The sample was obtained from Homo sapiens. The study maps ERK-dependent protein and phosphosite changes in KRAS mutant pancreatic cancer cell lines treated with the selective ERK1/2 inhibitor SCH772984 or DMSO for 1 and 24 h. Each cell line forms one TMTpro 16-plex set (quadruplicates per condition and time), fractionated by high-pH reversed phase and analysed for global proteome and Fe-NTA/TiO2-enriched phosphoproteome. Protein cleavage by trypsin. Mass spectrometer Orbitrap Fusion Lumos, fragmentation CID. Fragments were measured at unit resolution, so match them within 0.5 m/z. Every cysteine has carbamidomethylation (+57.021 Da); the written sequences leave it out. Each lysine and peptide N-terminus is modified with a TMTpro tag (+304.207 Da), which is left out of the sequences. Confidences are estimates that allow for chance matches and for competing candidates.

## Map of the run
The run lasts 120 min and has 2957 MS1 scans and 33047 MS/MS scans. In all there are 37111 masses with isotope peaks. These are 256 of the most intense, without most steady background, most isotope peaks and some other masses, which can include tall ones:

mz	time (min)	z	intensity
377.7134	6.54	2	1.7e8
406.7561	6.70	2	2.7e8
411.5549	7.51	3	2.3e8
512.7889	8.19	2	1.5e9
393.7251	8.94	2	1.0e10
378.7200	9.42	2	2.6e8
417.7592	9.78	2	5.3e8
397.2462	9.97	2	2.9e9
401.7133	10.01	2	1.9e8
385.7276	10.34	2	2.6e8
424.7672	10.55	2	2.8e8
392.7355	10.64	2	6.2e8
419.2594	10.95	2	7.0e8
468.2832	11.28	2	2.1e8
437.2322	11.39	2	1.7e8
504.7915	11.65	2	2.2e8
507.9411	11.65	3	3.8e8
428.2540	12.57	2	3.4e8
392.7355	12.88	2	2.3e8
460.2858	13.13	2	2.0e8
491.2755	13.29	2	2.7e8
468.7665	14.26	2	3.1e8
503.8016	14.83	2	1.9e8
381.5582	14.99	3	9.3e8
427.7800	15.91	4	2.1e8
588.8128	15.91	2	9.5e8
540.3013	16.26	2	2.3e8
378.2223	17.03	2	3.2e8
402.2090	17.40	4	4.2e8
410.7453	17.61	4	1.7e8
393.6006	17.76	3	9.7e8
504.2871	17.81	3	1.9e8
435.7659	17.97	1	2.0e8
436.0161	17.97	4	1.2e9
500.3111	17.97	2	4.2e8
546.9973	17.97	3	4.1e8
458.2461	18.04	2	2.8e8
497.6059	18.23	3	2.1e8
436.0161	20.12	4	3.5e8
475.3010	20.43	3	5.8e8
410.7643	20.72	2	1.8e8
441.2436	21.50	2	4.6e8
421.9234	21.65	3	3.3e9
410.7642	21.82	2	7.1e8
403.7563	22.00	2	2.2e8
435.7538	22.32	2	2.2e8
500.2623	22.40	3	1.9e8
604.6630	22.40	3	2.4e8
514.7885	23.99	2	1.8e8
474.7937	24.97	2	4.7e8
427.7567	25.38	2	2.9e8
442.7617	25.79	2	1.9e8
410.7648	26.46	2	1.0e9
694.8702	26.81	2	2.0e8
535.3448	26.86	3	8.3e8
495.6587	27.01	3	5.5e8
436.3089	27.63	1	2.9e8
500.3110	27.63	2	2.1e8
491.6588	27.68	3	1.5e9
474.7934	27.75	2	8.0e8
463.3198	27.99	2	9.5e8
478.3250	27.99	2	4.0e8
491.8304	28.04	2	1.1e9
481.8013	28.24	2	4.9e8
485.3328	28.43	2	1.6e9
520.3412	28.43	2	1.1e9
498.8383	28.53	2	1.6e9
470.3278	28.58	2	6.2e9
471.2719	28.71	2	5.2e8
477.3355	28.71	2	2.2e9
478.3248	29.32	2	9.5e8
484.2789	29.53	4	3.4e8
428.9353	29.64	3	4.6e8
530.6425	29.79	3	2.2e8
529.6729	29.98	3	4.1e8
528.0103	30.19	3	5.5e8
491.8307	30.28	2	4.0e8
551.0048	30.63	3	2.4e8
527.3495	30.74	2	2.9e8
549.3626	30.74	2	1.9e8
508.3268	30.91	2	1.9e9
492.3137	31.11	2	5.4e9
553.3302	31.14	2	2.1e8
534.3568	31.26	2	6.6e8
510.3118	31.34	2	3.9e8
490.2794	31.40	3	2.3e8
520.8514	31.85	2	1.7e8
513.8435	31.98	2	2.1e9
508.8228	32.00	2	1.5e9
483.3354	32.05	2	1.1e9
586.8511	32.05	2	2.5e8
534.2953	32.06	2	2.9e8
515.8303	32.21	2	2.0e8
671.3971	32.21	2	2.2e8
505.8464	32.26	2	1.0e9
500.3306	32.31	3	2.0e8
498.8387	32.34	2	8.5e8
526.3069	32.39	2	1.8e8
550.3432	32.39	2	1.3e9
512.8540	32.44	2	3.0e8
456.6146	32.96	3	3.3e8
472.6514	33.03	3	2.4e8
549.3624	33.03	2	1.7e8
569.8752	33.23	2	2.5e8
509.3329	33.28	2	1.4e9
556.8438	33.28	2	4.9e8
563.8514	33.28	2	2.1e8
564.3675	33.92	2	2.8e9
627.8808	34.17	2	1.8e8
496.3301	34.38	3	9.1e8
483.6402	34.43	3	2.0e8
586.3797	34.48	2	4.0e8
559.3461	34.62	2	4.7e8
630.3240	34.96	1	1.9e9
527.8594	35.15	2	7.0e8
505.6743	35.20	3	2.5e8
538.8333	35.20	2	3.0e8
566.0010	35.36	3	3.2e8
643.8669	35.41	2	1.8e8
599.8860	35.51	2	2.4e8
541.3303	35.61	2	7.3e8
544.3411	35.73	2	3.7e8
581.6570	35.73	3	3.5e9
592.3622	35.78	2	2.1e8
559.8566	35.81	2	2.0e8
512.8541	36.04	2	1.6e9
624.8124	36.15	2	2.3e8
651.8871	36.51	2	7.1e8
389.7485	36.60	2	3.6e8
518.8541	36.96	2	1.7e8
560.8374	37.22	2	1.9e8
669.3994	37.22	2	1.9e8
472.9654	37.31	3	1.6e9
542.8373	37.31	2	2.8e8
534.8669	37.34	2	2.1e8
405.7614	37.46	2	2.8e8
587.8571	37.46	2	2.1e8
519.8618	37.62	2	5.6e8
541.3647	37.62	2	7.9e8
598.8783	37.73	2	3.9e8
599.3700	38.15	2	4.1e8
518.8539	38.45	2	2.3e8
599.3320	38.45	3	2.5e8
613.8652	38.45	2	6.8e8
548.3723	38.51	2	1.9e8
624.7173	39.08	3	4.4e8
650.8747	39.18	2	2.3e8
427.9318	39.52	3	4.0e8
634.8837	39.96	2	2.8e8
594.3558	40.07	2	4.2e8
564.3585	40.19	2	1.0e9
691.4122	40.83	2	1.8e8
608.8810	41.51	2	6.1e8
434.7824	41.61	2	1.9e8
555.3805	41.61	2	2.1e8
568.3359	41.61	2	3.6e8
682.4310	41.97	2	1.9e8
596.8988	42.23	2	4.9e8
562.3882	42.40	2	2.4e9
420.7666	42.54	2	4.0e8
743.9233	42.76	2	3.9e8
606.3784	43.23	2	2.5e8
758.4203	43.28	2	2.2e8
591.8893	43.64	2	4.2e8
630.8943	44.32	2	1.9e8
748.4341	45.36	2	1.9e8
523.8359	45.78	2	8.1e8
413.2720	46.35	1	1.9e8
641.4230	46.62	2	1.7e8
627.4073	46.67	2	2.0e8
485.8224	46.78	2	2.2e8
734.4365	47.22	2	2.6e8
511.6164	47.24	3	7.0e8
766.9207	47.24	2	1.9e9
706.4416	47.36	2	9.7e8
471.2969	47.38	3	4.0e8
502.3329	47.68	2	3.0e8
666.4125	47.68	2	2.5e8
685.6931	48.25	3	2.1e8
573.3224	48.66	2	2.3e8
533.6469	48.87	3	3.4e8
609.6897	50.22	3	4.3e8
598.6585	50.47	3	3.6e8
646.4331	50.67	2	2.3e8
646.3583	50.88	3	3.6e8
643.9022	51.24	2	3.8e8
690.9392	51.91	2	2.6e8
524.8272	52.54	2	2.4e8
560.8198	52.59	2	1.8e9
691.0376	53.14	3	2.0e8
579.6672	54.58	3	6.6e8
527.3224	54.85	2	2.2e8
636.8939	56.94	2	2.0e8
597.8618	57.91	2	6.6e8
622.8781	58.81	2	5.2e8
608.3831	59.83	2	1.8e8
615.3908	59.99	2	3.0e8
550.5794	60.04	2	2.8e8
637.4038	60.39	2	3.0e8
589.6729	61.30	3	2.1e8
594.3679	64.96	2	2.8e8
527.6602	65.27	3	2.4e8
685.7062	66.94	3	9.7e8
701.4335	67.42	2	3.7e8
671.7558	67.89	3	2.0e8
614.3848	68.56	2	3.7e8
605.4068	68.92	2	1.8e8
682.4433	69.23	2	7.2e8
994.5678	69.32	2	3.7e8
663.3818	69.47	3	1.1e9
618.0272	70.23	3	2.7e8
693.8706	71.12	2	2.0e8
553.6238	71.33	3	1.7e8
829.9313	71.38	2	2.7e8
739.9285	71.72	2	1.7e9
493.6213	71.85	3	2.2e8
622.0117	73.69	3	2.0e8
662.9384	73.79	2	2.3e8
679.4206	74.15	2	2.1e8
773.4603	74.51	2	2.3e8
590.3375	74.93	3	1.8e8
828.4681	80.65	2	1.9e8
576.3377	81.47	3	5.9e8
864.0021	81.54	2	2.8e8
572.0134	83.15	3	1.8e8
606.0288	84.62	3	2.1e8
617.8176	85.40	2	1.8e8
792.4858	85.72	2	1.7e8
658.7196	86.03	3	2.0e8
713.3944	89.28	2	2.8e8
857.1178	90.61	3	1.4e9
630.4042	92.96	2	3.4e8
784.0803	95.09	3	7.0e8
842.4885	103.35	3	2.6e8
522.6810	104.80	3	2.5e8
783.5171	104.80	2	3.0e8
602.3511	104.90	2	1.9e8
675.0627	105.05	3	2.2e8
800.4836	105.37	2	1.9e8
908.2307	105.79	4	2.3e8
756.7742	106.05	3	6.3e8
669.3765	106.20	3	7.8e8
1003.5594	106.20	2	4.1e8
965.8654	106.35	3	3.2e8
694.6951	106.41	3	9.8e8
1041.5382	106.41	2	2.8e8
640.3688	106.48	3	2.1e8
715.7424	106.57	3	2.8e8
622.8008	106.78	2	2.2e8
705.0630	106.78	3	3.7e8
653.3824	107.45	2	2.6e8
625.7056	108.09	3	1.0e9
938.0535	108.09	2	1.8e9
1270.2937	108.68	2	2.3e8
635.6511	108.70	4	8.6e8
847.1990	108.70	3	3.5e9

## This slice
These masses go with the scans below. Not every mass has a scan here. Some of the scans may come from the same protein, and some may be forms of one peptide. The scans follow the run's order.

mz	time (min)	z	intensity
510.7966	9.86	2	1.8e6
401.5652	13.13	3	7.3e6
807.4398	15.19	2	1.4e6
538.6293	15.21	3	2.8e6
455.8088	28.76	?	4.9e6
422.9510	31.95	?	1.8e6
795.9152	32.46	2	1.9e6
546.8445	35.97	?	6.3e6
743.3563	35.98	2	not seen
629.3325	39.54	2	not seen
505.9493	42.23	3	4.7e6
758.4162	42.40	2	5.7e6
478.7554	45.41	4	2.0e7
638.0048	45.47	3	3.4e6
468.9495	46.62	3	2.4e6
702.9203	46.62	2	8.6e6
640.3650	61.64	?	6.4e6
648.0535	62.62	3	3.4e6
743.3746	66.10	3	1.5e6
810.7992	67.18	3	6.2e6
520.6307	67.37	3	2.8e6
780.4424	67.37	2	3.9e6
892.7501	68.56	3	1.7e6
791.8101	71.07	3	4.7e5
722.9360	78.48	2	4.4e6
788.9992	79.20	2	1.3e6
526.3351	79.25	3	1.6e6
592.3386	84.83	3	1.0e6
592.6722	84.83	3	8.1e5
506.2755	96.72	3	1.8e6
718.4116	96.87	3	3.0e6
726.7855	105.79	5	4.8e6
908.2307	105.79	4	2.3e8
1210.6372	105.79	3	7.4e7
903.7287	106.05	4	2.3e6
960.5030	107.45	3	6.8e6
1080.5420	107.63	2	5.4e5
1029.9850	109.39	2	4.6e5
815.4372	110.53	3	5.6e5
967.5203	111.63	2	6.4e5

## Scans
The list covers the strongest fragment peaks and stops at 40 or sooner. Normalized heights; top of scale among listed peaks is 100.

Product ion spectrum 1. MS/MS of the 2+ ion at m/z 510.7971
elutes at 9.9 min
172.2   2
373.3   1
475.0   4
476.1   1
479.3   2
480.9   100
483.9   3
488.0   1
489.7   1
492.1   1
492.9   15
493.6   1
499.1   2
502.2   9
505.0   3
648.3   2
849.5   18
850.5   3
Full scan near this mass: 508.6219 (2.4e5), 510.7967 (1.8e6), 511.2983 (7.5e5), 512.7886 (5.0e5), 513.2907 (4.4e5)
Ranked matches: unidentified

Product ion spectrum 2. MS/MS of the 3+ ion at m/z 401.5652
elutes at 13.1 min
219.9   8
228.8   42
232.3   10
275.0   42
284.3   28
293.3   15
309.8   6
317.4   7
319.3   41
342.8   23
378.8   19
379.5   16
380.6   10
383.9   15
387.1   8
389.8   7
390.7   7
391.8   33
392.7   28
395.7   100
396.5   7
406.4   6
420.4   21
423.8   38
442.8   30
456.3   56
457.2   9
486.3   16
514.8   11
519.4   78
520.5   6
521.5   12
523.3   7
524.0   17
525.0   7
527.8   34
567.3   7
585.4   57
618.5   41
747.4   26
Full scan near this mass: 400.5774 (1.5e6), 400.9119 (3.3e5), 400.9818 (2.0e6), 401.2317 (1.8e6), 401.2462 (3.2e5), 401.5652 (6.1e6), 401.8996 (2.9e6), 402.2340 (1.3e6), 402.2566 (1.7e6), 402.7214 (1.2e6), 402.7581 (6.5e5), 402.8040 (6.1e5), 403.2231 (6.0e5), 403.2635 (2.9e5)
Ranked matches:
#1 TLVEHSGR, probability 99%
Fragment matches:
232.3	y2 +GR
319.3	y3 +S
456.3	y4 +H
228.8	y4^2+
585.4	y5 +E
293.3	y5^2+
342.8	y6^2+ +V
406.4	b1 +T
519.4	b2 +L
618.5	b3 +V
309.8	b3^2+
747.4	b4 +E
442.8	b5^2+ +H
486.3	b6^2+ +S
514.8	b7^2+ +G
219.9	y4-H2O^2+
567.3	y5-H2O
284.3	y5-H2O^2+
395.7	precursor-H2O^3+
457.2	y4 iso1
520.5	b2 iso1

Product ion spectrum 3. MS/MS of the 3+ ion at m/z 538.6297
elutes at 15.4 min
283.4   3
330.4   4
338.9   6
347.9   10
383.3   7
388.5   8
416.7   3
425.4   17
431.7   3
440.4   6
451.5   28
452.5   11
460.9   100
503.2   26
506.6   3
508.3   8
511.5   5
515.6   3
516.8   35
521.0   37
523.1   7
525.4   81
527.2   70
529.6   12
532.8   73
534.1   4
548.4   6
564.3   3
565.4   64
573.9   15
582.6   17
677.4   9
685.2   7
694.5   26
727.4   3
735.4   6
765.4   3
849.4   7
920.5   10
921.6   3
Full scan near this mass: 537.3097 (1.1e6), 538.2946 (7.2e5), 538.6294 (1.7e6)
Ranked matches:
#1 TQSNNAENK, probability 99%
Fragment matches:
451.5	y1 +K
565.4	y2 +N
283.4	y2^2+
694.5	y3 +E
347.9	y3^2+
765.4	y4 +A
383.3	y4^2+
440.4	y5^2+ +N
735.4	b4
849.4	b5 +N
425.4	b5^2+
920.5	b6 +A
460.9	b6^2+
525.4	b7^2+ +E
582.6	b8^2+ +N
548.4	y2-NH3
677.4	y3-NH3
532.8	precursor-H2O^3+
452.5	y1 iso1
921.6	b6 iso1

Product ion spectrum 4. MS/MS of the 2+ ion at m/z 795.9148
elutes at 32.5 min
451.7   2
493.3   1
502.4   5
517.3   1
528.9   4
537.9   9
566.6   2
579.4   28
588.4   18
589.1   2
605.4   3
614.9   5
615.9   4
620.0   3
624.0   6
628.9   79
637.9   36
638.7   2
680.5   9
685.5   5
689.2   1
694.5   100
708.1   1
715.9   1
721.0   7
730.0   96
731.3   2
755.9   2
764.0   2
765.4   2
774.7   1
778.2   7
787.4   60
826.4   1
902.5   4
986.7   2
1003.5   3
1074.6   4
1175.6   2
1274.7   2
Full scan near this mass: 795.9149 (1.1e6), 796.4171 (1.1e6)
Ranked matches:
#1 NSVCHTATVIAN, probability 99%
Fragment matches:
517.3	y5
605.4	b3 +NSV
765.4	b4 +C
902.5	b5 +H
1003.5	b6 +T
502.4	b6^2+
1074.6	b7 +A
537.9	b7^2+
1175.6	b8 +T
1274.7	b9 +V
637.9	b9^2+
694.5	b10^2+ +I
730.0	b11^2+ +A
579.4	b8-H2O^2+
628.9	b9-H2O^2+
588.4	y6 or b3-NH3
787.4	precursor-H2O^2+

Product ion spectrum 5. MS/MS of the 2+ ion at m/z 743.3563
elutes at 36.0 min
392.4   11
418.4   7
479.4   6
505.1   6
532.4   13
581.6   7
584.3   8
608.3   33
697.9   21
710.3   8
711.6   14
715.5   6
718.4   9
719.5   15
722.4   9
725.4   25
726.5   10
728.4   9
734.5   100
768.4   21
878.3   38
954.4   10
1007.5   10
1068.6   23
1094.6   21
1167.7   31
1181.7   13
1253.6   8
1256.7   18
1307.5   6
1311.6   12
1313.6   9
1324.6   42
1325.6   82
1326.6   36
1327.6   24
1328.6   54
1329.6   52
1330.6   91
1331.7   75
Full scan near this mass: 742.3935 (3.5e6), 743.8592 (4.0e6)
Ranked matches:
#1 SSECWNVGSR, probability 99%
Fragment matches:
418.4	y4
532.4	y5 +N
718.4	y6 +W
878.3	y7 +C
1007.5	y8 +E
1094.6	y9 +S
392.4	b1 +S
479.4	b2 +S
608.3	b3 +E
768.4	b4 +C
954.4	b5 +W
1068.6	b6 +N
1167.7	b7 +V
1311.6	b9 +GS
734.5	precursor-H2O^2+

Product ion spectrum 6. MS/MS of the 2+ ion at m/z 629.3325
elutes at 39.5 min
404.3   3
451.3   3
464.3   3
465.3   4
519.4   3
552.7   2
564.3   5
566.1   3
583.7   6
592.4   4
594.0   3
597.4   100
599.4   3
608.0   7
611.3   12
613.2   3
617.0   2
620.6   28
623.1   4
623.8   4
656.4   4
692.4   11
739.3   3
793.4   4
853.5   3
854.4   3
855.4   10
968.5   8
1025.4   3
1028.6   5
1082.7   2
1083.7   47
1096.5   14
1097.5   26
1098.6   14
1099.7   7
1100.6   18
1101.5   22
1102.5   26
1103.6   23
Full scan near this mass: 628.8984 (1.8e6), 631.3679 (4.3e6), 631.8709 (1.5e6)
Ranked matches:
#1 CVQYLDR, probability 99%
Fragment matches:
793.4	y6
465.3	b1 +C
564.3	b2 +V
692.4	b3 +Q
855.4	b4 +Y
968.5	b5 +L
1083.7	b6 +D
620.6	precursor-H2O^2+

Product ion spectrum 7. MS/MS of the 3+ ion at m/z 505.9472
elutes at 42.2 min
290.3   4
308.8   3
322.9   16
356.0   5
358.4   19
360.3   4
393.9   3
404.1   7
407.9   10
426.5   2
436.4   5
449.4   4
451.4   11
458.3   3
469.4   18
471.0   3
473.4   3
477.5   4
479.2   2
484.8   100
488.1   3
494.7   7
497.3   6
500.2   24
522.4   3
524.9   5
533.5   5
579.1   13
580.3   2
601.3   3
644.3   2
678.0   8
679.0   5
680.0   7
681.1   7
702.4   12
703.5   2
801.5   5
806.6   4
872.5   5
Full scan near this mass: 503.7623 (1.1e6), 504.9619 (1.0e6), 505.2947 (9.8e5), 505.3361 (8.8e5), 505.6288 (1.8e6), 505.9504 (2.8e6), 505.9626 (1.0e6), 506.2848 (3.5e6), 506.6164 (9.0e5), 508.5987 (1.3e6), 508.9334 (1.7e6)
Ranked matches:
#1 LCNNMQK, probability 90%
Fragment matches:
451.4	y1 +K
579.1	y2 +Q
469.4	b5^2+
500.2	precursor-H2O^3+
580.3	y2 iso1

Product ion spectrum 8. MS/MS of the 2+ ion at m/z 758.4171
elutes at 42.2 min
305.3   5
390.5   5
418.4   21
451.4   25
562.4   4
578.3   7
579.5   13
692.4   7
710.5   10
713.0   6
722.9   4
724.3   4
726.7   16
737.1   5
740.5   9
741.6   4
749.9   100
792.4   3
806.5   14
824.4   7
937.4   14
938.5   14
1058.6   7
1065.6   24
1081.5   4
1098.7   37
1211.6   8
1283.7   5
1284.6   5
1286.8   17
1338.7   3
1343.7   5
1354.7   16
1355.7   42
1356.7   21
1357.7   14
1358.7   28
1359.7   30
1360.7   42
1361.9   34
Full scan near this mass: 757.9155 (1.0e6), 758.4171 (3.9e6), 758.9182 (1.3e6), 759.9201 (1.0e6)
Ranked matches:
#1 LCNNMQK, probability 99%
Fragment matches:
451.4	y1 +K
579.5	y2 +Q
710.5	y3 +M
824.4	y4 +N
938.5	y5 +N
1098.7	y6 +C
418.4	b1 +L
578.3	b2 +C
806.5	b4 +NN
937.4	b5 +M
1065.6	b6 +Q
562.4	y2-NH3
390.5	a1
749.9	precursor-H2O^2+

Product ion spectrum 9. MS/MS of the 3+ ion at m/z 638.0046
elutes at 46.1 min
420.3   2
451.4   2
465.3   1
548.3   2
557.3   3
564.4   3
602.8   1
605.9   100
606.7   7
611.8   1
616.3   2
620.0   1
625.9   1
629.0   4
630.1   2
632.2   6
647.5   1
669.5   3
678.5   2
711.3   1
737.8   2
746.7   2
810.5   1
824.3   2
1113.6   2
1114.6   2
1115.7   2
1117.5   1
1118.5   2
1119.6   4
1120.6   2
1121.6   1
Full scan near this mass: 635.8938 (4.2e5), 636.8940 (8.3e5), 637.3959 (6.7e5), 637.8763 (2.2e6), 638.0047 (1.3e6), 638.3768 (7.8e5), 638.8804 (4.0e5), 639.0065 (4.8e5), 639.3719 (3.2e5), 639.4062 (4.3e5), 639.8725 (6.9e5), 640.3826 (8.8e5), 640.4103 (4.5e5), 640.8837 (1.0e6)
Ranked matches:
#1 DHPHTAAYLQELGR, probability 90%
Fragment matches:
678.5	y12^2+
420.3	b1 +D
557.3	b2 +H
669.5	y12-H2O^2+
632.2	precursor-H2O^3+

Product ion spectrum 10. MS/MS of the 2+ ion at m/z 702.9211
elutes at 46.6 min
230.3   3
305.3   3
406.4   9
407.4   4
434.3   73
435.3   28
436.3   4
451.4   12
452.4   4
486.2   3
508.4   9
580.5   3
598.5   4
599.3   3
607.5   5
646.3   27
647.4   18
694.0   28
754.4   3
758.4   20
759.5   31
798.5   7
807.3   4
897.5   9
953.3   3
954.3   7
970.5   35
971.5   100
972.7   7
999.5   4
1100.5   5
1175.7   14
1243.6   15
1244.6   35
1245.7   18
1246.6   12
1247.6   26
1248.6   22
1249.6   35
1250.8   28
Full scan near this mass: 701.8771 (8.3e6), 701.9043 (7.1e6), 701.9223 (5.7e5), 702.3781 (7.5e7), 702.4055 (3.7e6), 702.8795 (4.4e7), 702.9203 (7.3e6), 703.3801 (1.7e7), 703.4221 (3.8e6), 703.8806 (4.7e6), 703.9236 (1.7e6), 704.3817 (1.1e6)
Ranked matches:
#1 TSSAFVGK, probability 99%
Fragment matches:
451.4	y1 +K
508.4	y2 +G
607.5	y3 +V
754.4	y4 +F
999.5	y7 +SSA
406.4	b1 +T
580.5	b3 +SS
798.5	b5 +AF
897.5	b6 +V
434.3	y1-NH3
694.0	precursor-H2O^2+
435.3	y1-NH3 iso1
452.4	y1 iso1

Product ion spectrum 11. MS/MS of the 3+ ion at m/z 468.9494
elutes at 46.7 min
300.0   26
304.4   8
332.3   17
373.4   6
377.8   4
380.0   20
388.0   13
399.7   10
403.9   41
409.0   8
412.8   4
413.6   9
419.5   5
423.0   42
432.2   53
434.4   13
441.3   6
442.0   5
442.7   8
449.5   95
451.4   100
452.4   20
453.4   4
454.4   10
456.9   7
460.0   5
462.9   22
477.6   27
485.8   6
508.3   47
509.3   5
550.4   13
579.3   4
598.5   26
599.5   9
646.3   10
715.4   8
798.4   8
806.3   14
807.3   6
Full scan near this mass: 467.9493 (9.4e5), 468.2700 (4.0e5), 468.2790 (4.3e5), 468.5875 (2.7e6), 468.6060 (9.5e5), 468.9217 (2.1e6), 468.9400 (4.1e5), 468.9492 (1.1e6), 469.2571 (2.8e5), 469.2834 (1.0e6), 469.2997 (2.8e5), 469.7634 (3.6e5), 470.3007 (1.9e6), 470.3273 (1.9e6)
The same neutral mass as scan 10, at another charge and at about the same time. Recurring here: scan 10's b5, y1 and y2.
Ranked matches:
#1 TSSAFVGK, probability 99%
Fragment matches:
451.4	y1 +K
508.3	y2 +G
304.4	y3^2+ +V
377.8	y4^2+ +F
413.6	y5^2+ +A
456.9	y6^2+ +S
798.4	b5
399.7	b5^2+
449.5	b6^2+ +V
434.4	y1-NH3
452.4	y1 iso1
509.3	y2 iso1

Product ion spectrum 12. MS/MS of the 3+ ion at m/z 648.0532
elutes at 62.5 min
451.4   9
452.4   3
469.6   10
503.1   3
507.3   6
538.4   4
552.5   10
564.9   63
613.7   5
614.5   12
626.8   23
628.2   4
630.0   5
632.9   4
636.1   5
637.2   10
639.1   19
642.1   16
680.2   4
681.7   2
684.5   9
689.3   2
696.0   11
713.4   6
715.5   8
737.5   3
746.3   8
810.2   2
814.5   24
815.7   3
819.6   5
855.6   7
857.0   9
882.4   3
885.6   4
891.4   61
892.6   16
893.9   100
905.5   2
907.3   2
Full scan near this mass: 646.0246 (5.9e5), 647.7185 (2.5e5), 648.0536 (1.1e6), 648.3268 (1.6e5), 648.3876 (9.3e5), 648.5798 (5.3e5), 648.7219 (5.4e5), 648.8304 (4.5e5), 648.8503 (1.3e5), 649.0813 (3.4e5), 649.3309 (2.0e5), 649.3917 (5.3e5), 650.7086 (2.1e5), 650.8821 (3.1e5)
Ranked matches:
#1 FKEDVYTK, probability 99%
Fragment matches:
451.4	y1 +K
552.5	y2 +T
715.5	y3 +Y
814.5	y4 +V
564.9	b4^2+
614.5	b5^2+ +V
696.0	b6^2+ +Y
642.1	precursor-H2O^3+
815.7	y4 iso1

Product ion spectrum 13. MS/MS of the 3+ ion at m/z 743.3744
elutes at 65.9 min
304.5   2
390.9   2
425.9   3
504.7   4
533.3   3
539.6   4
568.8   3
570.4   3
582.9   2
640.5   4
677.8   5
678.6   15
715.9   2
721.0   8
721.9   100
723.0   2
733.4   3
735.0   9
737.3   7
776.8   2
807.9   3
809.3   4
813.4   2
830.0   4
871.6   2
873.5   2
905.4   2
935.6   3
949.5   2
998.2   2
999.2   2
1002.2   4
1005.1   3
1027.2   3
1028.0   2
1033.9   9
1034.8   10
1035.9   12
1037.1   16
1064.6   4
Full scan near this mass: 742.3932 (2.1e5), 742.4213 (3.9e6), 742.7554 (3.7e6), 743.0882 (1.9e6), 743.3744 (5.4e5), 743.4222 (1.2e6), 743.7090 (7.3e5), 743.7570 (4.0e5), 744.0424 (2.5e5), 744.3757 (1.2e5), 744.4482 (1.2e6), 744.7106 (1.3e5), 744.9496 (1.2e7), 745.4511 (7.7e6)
Ranked matches:
#1 QHPLLDGVDGECPFPSR, probability 90%
Fragment matches:
949.5	y8
1064.6	y9 +D
830.0	y15^2+
570.4	b2 +QH
390.9	b4^2+ +PL
504.7	b6^2+ +LD
640.5	b9^2+ +GVD
733.4	b11^2+ +GE
813.4	b12^2+ +C
935.6	b14^2+ +PF

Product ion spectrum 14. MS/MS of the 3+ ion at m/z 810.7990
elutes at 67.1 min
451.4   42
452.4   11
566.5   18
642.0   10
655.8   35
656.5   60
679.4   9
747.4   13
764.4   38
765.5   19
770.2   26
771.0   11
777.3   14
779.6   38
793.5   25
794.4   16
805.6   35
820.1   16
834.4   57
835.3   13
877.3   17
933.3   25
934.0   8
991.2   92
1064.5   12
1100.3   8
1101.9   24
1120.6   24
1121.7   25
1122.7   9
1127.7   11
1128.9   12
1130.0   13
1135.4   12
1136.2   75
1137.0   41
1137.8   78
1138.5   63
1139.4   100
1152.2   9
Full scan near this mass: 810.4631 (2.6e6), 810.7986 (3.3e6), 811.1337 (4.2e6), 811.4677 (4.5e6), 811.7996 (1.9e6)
Ranked matches:
#1 GLSSDNKPMVNLDK, probability 99%
Fragment matches:
451.4	y1 +K
679.4	y3 +LD
793.5	y4 +N
1120.6	y7 +PMV
777.3	y8^2+ +K
834.4	y9^2+ +N
764.4	b5
655.8	b7^2+ +NK
770.2	b9^2+ +PM
933.3	b12^2+ +VNL
452.4	y1 iso1
765.5	b5 iso1
794.4	y4 iso1

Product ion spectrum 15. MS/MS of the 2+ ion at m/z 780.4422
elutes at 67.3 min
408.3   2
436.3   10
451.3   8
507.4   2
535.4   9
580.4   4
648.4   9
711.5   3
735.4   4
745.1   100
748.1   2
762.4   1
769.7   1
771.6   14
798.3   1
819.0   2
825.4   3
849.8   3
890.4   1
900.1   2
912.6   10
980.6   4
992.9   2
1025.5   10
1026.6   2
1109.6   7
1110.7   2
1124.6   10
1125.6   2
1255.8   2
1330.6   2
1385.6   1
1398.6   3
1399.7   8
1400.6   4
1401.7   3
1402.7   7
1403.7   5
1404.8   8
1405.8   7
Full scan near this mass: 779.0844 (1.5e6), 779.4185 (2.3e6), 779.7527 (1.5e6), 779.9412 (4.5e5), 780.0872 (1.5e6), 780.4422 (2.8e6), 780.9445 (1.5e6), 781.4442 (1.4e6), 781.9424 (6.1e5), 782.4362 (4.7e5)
Ranked matches:
#1 MVLSNMEK, probability 99%
Fragment matches:
451.3	y1 +K
580.4	y2 +E
711.5	y3 +M
825.4	y4 +N
912.6	y5 +S
1025.5	y6 +L
1124.6	y7 +V
436.3	b1 +M
535.4	b2 +V
648.4	b3 +L
735.4	b4 +S
980.6	b6 +NM
1109.6	b7 +E
408.3	a1
507.4	a2
771.6	precursor-H2O^2+
1026.6	y6 iso1
1110.7	b7 iso1
1125.6	y7 iso1

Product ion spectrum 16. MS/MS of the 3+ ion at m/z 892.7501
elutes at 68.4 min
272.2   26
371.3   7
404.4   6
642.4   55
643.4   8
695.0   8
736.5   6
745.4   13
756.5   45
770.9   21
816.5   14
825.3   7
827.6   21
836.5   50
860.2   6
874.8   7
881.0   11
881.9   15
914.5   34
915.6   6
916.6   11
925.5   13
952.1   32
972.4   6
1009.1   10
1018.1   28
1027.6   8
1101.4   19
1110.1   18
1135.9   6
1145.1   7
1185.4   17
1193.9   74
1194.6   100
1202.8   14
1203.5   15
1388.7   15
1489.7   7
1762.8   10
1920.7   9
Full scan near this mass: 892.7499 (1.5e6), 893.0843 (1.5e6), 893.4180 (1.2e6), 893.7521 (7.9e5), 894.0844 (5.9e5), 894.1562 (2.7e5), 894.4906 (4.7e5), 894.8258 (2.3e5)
Ranked matches:
#1 VYCNMETGETCISANPSSVPR, probability 99%
Fragment matches:
272.2	y2 +PR
371.3	y3 +V
642.4	y6 +PSS
756.5	y7 +N
827.6	y8 +A
914.5	y9 +S
1027.6	y10 +I
404.4	b1 +V
972.4	b5
1101.4	b6 +E
1388.7	b9 +TGE
695.0	b9^2+
1489.7	b10 +T
745.4	b10^2+
825.3	b11^2+ +C
1762.8	b12 +I
881.9	b12^2+
925.5	b13^2+ +S
1920.7	b14 +A
1018.1	b15^2+ +N
1110.1	b17^2+ +PS
1203.5	b19^2+ +SV
1185.4	b7-NH3
736.5	b10-H2O^2+
816.5	b11-H2O^2+
916.6	b13-H2O^2+
952.1	b14-H2O^2+
1009.1	b15-H2O^2+
1193.9	b19-H2O^2+
643.4	y6 iso1
915.6	y9 iso1

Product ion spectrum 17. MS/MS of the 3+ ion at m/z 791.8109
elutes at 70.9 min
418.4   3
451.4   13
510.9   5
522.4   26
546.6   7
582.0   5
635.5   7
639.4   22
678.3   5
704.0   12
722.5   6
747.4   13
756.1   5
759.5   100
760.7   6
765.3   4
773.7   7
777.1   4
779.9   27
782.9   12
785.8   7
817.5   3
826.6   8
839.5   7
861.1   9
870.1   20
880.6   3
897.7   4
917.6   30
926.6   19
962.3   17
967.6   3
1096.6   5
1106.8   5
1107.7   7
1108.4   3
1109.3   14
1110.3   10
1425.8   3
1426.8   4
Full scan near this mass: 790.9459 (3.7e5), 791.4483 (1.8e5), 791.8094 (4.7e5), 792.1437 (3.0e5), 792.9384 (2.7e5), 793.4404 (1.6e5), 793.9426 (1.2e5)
Ranked matches:
#1 KGILAADESTGSIAK, probability 99%
Fragment matches:
451.4	y1 +K
522.4	y2 +A
635.5	y3 +I
722.5	y4 +S
880.6	y6 +TG
967.6	y7 +S
1096.6	y8 +E
510.9	b4^2+
546.6	b5^2+ +A
582.0	b6^2+ +A
639.4	b7^2+ +D
704.0	b8^2+ +E
747.4	b9^2+ +S
826.6	b11^2+ +TG
870.1	b12^2+ +S
926.6	b13^2+ +I
962.3	b14^2+ +A
817.5	b11-H2O^2+
861.1	b12-H2O^2+
917.6	b13-H2O^2+

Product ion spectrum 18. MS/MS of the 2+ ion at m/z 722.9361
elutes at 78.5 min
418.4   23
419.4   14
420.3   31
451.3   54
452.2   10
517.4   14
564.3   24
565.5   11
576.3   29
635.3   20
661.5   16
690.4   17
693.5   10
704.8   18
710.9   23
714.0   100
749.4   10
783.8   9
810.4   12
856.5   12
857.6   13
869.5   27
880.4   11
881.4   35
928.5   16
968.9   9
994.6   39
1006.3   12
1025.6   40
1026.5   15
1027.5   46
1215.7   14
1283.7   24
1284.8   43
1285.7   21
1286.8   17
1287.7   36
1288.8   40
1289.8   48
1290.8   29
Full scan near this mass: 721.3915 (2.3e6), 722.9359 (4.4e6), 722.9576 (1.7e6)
Ranked matches:
#1 DGVFSALK, probability 98%
Fragment matches:
451.3	y1 +K
564.3	y2 +L
635.3	y3 +A
869.5	y5 +FS
1025.6	y7 +GV
420.3	b1 +D
576.3	b3 +GV
810.4	b5 +FS
881.4	b6 +A
994.6	b7 +L
714.0	precursor-H2O^2+
452.2	y1 iso1
565.5	y2 iso1
1026.5	y7 iso1

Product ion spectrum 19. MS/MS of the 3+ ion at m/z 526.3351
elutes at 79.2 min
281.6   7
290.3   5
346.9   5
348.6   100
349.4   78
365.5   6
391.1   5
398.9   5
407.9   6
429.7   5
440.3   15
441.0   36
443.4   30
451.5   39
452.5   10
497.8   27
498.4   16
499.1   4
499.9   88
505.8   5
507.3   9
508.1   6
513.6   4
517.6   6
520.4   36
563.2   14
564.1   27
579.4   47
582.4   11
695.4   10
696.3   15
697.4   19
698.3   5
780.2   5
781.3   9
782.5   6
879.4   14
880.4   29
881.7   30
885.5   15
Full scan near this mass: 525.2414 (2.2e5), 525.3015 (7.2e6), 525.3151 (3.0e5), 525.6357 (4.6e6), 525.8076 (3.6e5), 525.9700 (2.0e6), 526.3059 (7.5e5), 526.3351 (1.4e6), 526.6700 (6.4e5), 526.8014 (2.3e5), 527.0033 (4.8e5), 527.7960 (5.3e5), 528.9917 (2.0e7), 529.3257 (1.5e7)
Ranked matches:
#1 LGPIEAIQK, probability 90%
Fragment matches:
451.5	y1 +K
579.4	y2 +Q
290.3	y2^2+
346.9	y3^2+ +I
407.9	b5^2+
885.5	b6 +A
443.4	b6^2+
499.9	b7^2+ +I
564.1	b8^2+ +Q
398.9	b5-H2O^2+
520.4	precursor-H2O^3+
452.5	y1 iso1

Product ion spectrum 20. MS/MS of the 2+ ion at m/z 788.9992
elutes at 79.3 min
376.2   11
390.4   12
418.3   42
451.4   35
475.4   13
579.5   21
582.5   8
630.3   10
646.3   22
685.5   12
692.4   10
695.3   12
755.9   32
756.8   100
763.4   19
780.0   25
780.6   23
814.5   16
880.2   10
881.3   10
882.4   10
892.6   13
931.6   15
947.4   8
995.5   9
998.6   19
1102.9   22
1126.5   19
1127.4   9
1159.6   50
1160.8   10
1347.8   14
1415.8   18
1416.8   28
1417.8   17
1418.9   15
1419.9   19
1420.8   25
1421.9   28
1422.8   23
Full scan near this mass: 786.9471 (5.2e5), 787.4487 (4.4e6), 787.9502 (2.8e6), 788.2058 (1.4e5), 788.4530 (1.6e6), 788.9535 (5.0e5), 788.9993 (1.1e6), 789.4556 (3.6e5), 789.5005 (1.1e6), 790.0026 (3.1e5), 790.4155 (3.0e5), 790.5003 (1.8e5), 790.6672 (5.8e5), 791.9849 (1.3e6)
Ranked matches:
#1 LGPIEAIQK, probability 99%
Fragment matches:
451.4	y1 +K
579.5	y2 +Q
692.4	y3 +I
763.4	y4 +A
892.6	y5 +E
1102.9	y7 +PI
1159.6	y8 +G
418.3	b1 +L
475.4	b2 +G
685.5	b4 +PI
814.5	b5 +E
998.6	b7 +AI
1126.5	b8 +Q
390.4	a1
780.0	precursor-H2O^2+
1127.4	b8 iso1
1160.8	y8 iso1

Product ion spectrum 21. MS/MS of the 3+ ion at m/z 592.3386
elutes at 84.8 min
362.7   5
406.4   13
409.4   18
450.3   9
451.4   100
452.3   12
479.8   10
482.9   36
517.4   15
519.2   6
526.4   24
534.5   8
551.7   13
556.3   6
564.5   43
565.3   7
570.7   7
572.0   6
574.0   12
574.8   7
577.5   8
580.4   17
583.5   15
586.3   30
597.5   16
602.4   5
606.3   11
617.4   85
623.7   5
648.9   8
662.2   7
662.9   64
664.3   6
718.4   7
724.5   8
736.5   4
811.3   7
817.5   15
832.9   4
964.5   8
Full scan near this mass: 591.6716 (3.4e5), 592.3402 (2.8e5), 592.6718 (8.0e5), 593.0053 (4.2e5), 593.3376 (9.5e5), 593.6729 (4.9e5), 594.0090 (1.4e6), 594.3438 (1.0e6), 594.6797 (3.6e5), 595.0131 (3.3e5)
Ranked matches:
#1 AVNEVFSCIK, probability 99%
Fragment matches:
451.4	y1 +K
564.5	y2 +I
724.5	y3 +C
362.7	y3^2+
406.4	y4^2+ +S
479.8	y5^2+ +F
718.4	b4
817.5	b5 +V
409.4	b5^2+
964.5	b6 +F
482.9	b6^2+
526.4	b7^2+ +S
606.3	b8^2+ +C
662.9	b9^2+ +I
517.4	b7-H2O^2+
597.5	b8-H2O^2+
586.3	precursor-H2O^3+
452.3	y1 iso1
565.3	y2 iso1

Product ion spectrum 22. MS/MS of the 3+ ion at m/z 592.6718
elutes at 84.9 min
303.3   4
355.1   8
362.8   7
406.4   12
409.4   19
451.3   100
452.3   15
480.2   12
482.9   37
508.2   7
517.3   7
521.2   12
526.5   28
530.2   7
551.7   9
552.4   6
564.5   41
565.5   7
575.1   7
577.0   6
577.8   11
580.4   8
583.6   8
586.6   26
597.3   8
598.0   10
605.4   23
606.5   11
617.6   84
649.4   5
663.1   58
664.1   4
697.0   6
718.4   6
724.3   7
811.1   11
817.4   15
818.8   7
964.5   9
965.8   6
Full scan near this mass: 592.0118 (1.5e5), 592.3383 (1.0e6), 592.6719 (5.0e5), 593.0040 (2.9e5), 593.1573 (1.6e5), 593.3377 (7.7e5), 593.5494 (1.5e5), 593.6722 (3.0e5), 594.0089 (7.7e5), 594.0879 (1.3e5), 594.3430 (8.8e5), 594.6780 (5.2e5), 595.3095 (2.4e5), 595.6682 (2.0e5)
Ranked matches:
#1 AVNEVFSCIK at M+1, probability 99%
Fragment matches:
451.3	y1 +K
564.5	y2 +I
724.3	y3 +C
362.8	y3^2+
406.4	y4^2+ +S
480.2	y5^2+ +F
718.4	b4
817.4	b5 +V
409.4	b5^2+
964.5	b6 +F
482.9	b6^2+
526.5	b7^2+ +S
663.1	b9^2+ +CI
517.3	b7-H2O^2+
597.3	b8-H2O^2+
586.6	precursor-H2O^3+
452.3	y1 iso1
565.5	y2 iso1

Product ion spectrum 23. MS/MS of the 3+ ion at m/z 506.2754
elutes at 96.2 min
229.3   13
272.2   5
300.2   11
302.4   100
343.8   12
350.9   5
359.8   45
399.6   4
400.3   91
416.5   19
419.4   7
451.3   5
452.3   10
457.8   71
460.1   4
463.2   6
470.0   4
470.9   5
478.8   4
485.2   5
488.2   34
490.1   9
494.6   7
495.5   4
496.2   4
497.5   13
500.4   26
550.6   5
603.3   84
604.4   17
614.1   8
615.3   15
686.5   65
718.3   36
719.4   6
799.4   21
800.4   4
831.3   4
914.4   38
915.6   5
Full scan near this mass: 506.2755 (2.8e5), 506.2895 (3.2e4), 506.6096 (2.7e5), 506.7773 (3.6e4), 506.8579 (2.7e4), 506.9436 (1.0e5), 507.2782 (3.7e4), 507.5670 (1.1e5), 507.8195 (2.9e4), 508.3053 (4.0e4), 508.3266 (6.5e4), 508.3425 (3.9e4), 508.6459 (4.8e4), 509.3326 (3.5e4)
Ranked matches:
#1 FYALDPSFPR, probability 99%
Fragment matches:
272.2	y2 +PR
419.4	y3 +F
603.3	y5 +PS
302.4	y5^2+
718.3	y6 +D
359.8	y6^2+
831.3	y7 +L
416.5	y7^2+
452.3	b1 +F
615.3	b2 +Y
686.5	b3 +A
343.8	b3^2+
799.4	b4 +L
400.3	b4^2+
914.4	b5 +D
457.8	b5^2+
488.2	y4-H2O
350.9	y6-H2O^2+
497.5	b6-H2O^2+
500.4	precursor-H2O^3+
604.4	y5 iso1
719.4	y6 iso1
800.4	b4 iso1
915.6	b5 iso1

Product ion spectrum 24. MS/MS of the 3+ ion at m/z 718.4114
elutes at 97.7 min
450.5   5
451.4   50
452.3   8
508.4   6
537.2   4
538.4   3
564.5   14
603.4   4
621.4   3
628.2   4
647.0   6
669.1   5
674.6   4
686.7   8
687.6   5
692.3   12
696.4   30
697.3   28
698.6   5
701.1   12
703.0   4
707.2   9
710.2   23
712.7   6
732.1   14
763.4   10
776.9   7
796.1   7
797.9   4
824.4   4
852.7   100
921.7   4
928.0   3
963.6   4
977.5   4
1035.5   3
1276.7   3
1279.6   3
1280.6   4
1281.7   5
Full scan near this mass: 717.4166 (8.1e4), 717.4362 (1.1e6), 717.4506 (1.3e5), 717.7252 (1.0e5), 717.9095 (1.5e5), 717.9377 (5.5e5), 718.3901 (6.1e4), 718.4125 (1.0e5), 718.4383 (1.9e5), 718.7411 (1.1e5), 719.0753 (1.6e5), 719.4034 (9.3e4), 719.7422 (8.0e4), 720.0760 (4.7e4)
Ranked matches: unknown

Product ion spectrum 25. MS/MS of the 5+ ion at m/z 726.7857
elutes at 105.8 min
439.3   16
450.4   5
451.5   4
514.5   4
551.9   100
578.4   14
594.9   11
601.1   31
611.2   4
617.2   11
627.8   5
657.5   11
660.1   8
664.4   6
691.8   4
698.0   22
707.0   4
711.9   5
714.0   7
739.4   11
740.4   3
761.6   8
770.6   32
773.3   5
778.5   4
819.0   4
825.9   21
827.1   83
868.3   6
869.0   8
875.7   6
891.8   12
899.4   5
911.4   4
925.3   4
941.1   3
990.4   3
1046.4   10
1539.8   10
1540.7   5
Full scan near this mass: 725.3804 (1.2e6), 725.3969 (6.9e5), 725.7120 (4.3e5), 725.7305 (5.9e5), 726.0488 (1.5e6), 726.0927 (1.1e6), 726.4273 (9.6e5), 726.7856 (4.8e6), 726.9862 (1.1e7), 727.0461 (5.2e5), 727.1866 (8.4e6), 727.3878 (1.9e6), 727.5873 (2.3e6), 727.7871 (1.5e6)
Ranked matches:
#1 YASICQQN[+0.9840]GIVPIVEPEILPDGDHDLK, probability 90%
Fragment matches:
601.1	y8^2+
657.5	y9^2+ +L
714.0	y10^2+ +I
778.5	y11^2+ +E
827.1	y12^2+ +P
891.8	y13^2+ +E
594.9	y13^3+
941.1	y14^2+ +V
627.8	y14^3+
1046.4	y16^2+ +PI
698.0	y16^3+
825.9	y20^3+
911.4	y22^3+ +QQ
739.4	b4
899.4	b5 +C
578.4	b7^2+ +QQ
1539.8	b11
770.6	b11^2+
875.7	b13^2+ +PI
740.4	b4 iso1
1540.7	b11 iso1

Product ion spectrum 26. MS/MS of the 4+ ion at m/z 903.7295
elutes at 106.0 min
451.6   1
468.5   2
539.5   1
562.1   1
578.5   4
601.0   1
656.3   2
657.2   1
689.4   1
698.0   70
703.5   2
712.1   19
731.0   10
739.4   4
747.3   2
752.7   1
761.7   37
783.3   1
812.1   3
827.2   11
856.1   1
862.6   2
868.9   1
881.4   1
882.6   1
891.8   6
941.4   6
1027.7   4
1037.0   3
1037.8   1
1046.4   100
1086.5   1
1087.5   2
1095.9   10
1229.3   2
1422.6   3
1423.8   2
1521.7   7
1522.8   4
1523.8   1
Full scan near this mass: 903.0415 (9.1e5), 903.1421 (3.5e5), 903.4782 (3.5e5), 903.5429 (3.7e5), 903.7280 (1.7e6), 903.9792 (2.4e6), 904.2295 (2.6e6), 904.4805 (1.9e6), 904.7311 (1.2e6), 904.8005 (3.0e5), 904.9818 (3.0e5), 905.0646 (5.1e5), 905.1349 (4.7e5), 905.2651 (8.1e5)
Against scan 25, this peptide measures about 18.00 Da lighter. The peaks in common include scan 25's b4, b7^2+, y12^2+, y13^2+, y14^2+, y16^2+ and y16^3+. Shifted by that mass, divided by the ion's charge: that scan's b11 to 1521.7, b11^2+ to 761.7.
Ranked matches:
#1 YASICQQN[-17.0265]GIVPIVEPEILPDGDHDLK, probability 70%
Fragment matches:
827.2	y12^2+
891.8	y13^2+ +E
941.4	y14^2+ +V
1046.4	y16^2+ +PI
698.0	y16^3+
1095.9	y17^2+ +V
731.0	y17^3+
468.5	b1 +Y
739.4	b4 +ASI
1027.7	b6 +CQ
578.5	b7^2+ +Q
1422.6	b10 +N[-17.0265]GI
712.1	b10^2+
1521.7	b11 +V
761.7	b11^2+
1037.0	y16-H2O^2+
1423.8	b10 iso1
1522.8	b11 iso1

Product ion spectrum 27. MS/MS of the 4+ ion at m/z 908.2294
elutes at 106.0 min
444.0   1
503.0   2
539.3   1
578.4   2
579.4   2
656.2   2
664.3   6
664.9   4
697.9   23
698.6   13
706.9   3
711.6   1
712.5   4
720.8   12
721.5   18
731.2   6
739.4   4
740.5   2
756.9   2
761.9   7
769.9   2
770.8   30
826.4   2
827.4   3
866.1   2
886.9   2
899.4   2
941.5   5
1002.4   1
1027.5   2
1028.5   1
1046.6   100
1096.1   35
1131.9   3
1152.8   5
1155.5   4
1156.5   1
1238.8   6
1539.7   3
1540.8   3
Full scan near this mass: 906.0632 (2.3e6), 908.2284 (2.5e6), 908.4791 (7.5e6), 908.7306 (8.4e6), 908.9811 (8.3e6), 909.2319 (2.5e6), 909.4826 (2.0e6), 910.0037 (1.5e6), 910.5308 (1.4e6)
Ranked matches: not identified

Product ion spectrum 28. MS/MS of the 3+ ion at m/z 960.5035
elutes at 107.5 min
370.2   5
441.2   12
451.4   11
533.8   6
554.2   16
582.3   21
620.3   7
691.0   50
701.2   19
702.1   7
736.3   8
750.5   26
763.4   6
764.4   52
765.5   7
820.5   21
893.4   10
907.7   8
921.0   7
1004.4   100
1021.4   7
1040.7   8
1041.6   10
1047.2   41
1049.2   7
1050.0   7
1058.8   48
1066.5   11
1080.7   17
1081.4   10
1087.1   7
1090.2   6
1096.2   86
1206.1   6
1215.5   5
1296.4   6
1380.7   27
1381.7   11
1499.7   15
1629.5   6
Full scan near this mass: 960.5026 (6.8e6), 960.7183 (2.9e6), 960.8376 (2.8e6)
Ranked matches:
#1 DSITVFVSNLPYSMQEPDTK, probability 90%
Fragment matches:
451.4	y1 +K
764.4	y4 +PDT
893.4	y5 +E
1021.4	y6 +Q
1499.7	y10
750.5	y10^2+
907.7	y13^2+ +SNL
620.3	b3 +DSI
820.5	b5 +TV
1066.5	b7 +FV
533.8	b7^2+
1380.7	b10 +SNL
691.0	b10^2+
1058.8	b16^2+
1215.5	b19^2+ +PDT
1004.4	y6-NH3
921.0	b14-H2O^2+
1206.1	b19-H2O^2+
765.5	y4 iso1
1381.7	b10 iso1

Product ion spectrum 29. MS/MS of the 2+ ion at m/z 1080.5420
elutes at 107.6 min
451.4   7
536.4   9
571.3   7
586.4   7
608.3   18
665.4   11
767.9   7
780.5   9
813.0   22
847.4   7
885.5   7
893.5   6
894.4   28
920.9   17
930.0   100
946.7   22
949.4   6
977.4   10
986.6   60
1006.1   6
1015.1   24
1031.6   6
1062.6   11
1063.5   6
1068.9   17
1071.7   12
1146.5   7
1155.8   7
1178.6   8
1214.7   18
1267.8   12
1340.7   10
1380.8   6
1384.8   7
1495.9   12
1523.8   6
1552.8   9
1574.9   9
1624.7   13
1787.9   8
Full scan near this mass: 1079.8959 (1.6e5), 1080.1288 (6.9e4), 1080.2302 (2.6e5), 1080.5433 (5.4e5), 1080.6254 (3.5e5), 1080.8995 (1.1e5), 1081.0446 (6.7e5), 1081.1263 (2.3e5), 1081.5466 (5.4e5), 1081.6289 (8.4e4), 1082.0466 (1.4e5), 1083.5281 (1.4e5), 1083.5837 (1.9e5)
Ranked matches:
#1 DTSPGSAYQEGGGLYALGL, probability 90%
Fragment matches:
536.4	y5
949.4	y10
1552.8	y16
608.3	b3 +DTS
1340.7	b10
1624.7	b14
1787.9	b15 +Y
1071.7	precursor-H2O^2+

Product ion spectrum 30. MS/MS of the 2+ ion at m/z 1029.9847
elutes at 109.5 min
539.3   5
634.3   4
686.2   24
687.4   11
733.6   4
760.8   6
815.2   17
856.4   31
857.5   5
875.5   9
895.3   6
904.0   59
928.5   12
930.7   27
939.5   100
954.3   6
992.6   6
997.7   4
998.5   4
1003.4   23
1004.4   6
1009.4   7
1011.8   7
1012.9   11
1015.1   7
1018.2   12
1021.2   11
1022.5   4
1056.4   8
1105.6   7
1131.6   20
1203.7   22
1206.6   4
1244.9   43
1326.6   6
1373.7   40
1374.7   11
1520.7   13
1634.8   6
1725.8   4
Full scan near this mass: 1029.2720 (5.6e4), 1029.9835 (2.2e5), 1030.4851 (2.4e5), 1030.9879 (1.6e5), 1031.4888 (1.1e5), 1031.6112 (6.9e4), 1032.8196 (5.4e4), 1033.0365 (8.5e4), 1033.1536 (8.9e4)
Ranked matches:
#1 SSYDVFQLEFNDGAY, probability 99%
Fragment matches:
539.3	y5
686.2	y6 +F
815.2	y7 +E
928.5	y8 +L
1056.4	y9 +Q
856.4	b5
1003.4	b6 +F
1131.6	b7 +Q
1373.7	b9 +LE
1520.7	b10 +F
1634.8	b11 +N
1021.2	precursor-H2O^2+
857.5	b5 iso1
1004.4	b6 iso1
1374.7	b9 iso1

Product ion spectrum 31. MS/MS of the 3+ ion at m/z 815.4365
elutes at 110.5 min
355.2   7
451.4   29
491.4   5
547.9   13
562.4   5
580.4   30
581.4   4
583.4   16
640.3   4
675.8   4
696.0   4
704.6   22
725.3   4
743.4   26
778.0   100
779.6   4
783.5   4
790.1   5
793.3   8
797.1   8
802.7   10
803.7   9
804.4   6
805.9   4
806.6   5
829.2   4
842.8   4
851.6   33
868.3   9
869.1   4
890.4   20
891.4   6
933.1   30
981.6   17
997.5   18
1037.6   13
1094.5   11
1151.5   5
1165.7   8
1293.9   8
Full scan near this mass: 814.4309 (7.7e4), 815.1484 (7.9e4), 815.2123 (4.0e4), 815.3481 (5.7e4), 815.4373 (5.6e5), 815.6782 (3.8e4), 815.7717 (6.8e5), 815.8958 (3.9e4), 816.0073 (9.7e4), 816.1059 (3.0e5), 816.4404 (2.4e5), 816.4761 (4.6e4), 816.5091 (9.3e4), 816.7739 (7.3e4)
Ranked matches:
#1 DGDLYILAQNFFYEK, probability 99%
Fragment matches:
451.4	y1 +K
580.4	y2 +E
743.4	y3 +Y
890.4	y4 +F
1037.6	y5 +F
1151.5	y6 +N
640.3	y7^2+ +Q
675.8	y8^2+ +A
868.3	b5
981.6	b6 +I
1094.5	b7 +L
547.9	b7^2+
1165.7	b8 +A
583.4	b8^2+
1293.9	b9 +Q
704.6	b10^2+ +N
778.0	b11^2+ +F
851.6	b12^2+ +F
933.1	b13^2+ +Y
997.5	b14^2+ +E
562.4	y2-H2O
581.4	y2 iso1
869.1	b5 iso1
891.4	y4 iso1

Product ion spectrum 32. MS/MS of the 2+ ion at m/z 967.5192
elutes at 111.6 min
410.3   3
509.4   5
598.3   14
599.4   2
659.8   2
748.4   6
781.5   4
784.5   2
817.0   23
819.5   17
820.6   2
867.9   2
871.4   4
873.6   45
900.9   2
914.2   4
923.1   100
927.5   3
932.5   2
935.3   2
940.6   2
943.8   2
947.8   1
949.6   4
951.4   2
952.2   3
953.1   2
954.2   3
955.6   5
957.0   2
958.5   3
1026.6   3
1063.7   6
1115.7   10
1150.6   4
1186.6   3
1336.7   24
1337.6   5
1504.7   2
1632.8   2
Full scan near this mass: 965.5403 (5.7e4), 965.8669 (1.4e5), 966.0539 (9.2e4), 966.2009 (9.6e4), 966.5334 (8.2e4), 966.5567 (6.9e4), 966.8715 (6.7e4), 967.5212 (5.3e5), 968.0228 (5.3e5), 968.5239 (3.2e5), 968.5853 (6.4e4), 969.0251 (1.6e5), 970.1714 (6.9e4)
Ranked matches:
#1 DLSQAPFSWPAGALVA, probability 90%
Fragment matches:
598.3	y7
784.5	y8 +W
871.4	y9 +S
1115.7	y11 +PF
1186.6	y12 +A
748.4	b4
819.5	b5 +A
1063.7	b7 +PF
1150.6	b8 +S
1336.7	b9 +W
1504.7	b11 +PA
1632.8	b13 +GA
958.5	precursor-H2O^2+
599.4	y7 iso1
820.6	b5 iso1
1337.6	b9 iso1

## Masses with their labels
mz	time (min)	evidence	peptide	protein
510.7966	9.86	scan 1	no label	-
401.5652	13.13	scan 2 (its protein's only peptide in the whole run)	TLVEHSGR	BTRC (or a close relative) (rests on one peptide)
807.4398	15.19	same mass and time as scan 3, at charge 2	TQSNNAENK	MARK2
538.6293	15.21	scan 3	TQSNNAENK	MARK2
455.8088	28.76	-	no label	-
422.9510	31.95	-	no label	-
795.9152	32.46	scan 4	NSVCHTATVIAN	PSMD1
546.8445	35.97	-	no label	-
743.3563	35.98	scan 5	SSECWNVGSR	HS2ST1
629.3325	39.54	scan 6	CVQYLDR	VPS4A
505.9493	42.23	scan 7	LCNNMQK	SART3
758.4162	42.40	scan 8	LCNNMQK	SART3
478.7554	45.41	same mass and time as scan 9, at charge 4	DHPHTAAYLQELGR	PTRHD1
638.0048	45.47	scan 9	DHPHTAAYLQELGR	PTRHD1
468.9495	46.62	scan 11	TSSAFVGK	PSMD1
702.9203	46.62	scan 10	TSSAFVGK	PSMD1
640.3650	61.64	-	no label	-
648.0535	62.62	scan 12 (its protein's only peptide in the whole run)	FKEDVYTK	MTMR1 (rests on one peptide)
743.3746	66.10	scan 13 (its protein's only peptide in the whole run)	QHPLLDGVDGECPFPSR	LRCH3 (rests on one peptide)
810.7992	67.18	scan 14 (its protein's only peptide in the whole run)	GLSSDNKPMVNLDK	SARNP (rests on one peptide)
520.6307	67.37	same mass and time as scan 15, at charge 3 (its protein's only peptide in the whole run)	MVLSNMEK	IMPA1 (rests on one peptide)
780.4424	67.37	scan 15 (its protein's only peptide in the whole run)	MVLSNMEK	IMPA1 (rests on one peptide)
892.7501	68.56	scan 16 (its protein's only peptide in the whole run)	VYCNMETGETCISANPSSVPR	COL5A2 (rests on one peptide)
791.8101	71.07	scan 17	KGILAADESTGSIAK	ALDOA
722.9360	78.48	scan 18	DGVFSALK	FBXO38
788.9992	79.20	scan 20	LGPIEAIQK	MAP3K4
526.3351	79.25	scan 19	LGPIEAIQK	MAP3K4
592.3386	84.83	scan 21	AVNEVFSCIK	FBXO38
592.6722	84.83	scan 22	AVNEVFSCIK at M+1	FBXO38
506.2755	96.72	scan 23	FYALDPSFPR	NSUN2
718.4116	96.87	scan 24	no label	-
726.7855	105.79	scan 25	YASICQQN[+0.9840]GIVPIVEPEILPDGDHDLK	ALDOA (or a close relative)
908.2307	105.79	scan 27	no label	-
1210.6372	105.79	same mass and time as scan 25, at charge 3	YASICQQN[+0.9840]GIVPIVEPEILPDGDHDLK	ALDOA (or a close relative)
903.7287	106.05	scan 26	YASICQQN[-17.0265]GIVPIVEPEILPDGDHDLK (uncertain)	ALDOA (or a close relative), if the peptide is right
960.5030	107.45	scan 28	DSITVFVSNLPYSMQEPDTK	SART3
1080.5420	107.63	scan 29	DTSPGSAYQEGGGLYALGL	PSMD1
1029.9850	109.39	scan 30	SSYDVFQLEFNDGAY	FSCN1
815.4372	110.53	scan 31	DGDLYILAQNFFYEK	HS2ST1
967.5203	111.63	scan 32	DLSQAPFSWPAGALVA	PTRHD1

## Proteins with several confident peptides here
- Scans 4, 10, 11 and 29: 3 peptides of 26S proteasome non-ATPase regulatory subunit 1 (PSMD1, Q99460). These scans cover residues 303-310, 362-373 and 430-448 of its 953 residues.
- Scans 5 and 31: 2 peptides of Heparan sulfate 2-O-sulfotransferase 1 (HS2ST1, Q7LGA3). These scans cover residues 225-234 and 336-350 of its 356 residues.
- Scans 7, 8 and 28: 2 peptides of Spliceosome associated factor 3, U4/U6 recycling protein (SART3, Q15020). These scans cover residues 485-491 and 702-721 of its 963 residues.
- Scans 9 and 32: 2 peptides of Putative peptidyl-tRNA hydrolase PTRHD1 (PTRHD1, Q6GMV3). These scans cover residues 34-49 and 64-77 of its 140 residues.
- Scans 17 and 25: 2 peptides of Fructose-bisphosphate aldolase A (ALDOA, P04075). These scans cover residues 28-42 and 174-200 of its 364 residues. 1 of the peptides could also come from a close relative. Scan 26 may belong here too.
- Scans 18, 21 and 22: 2 peptides of F-box only protein 38 (FBXO38, Q6PIJ6). These scans cover residues 334-341 and 394-403 of its 1188 residues.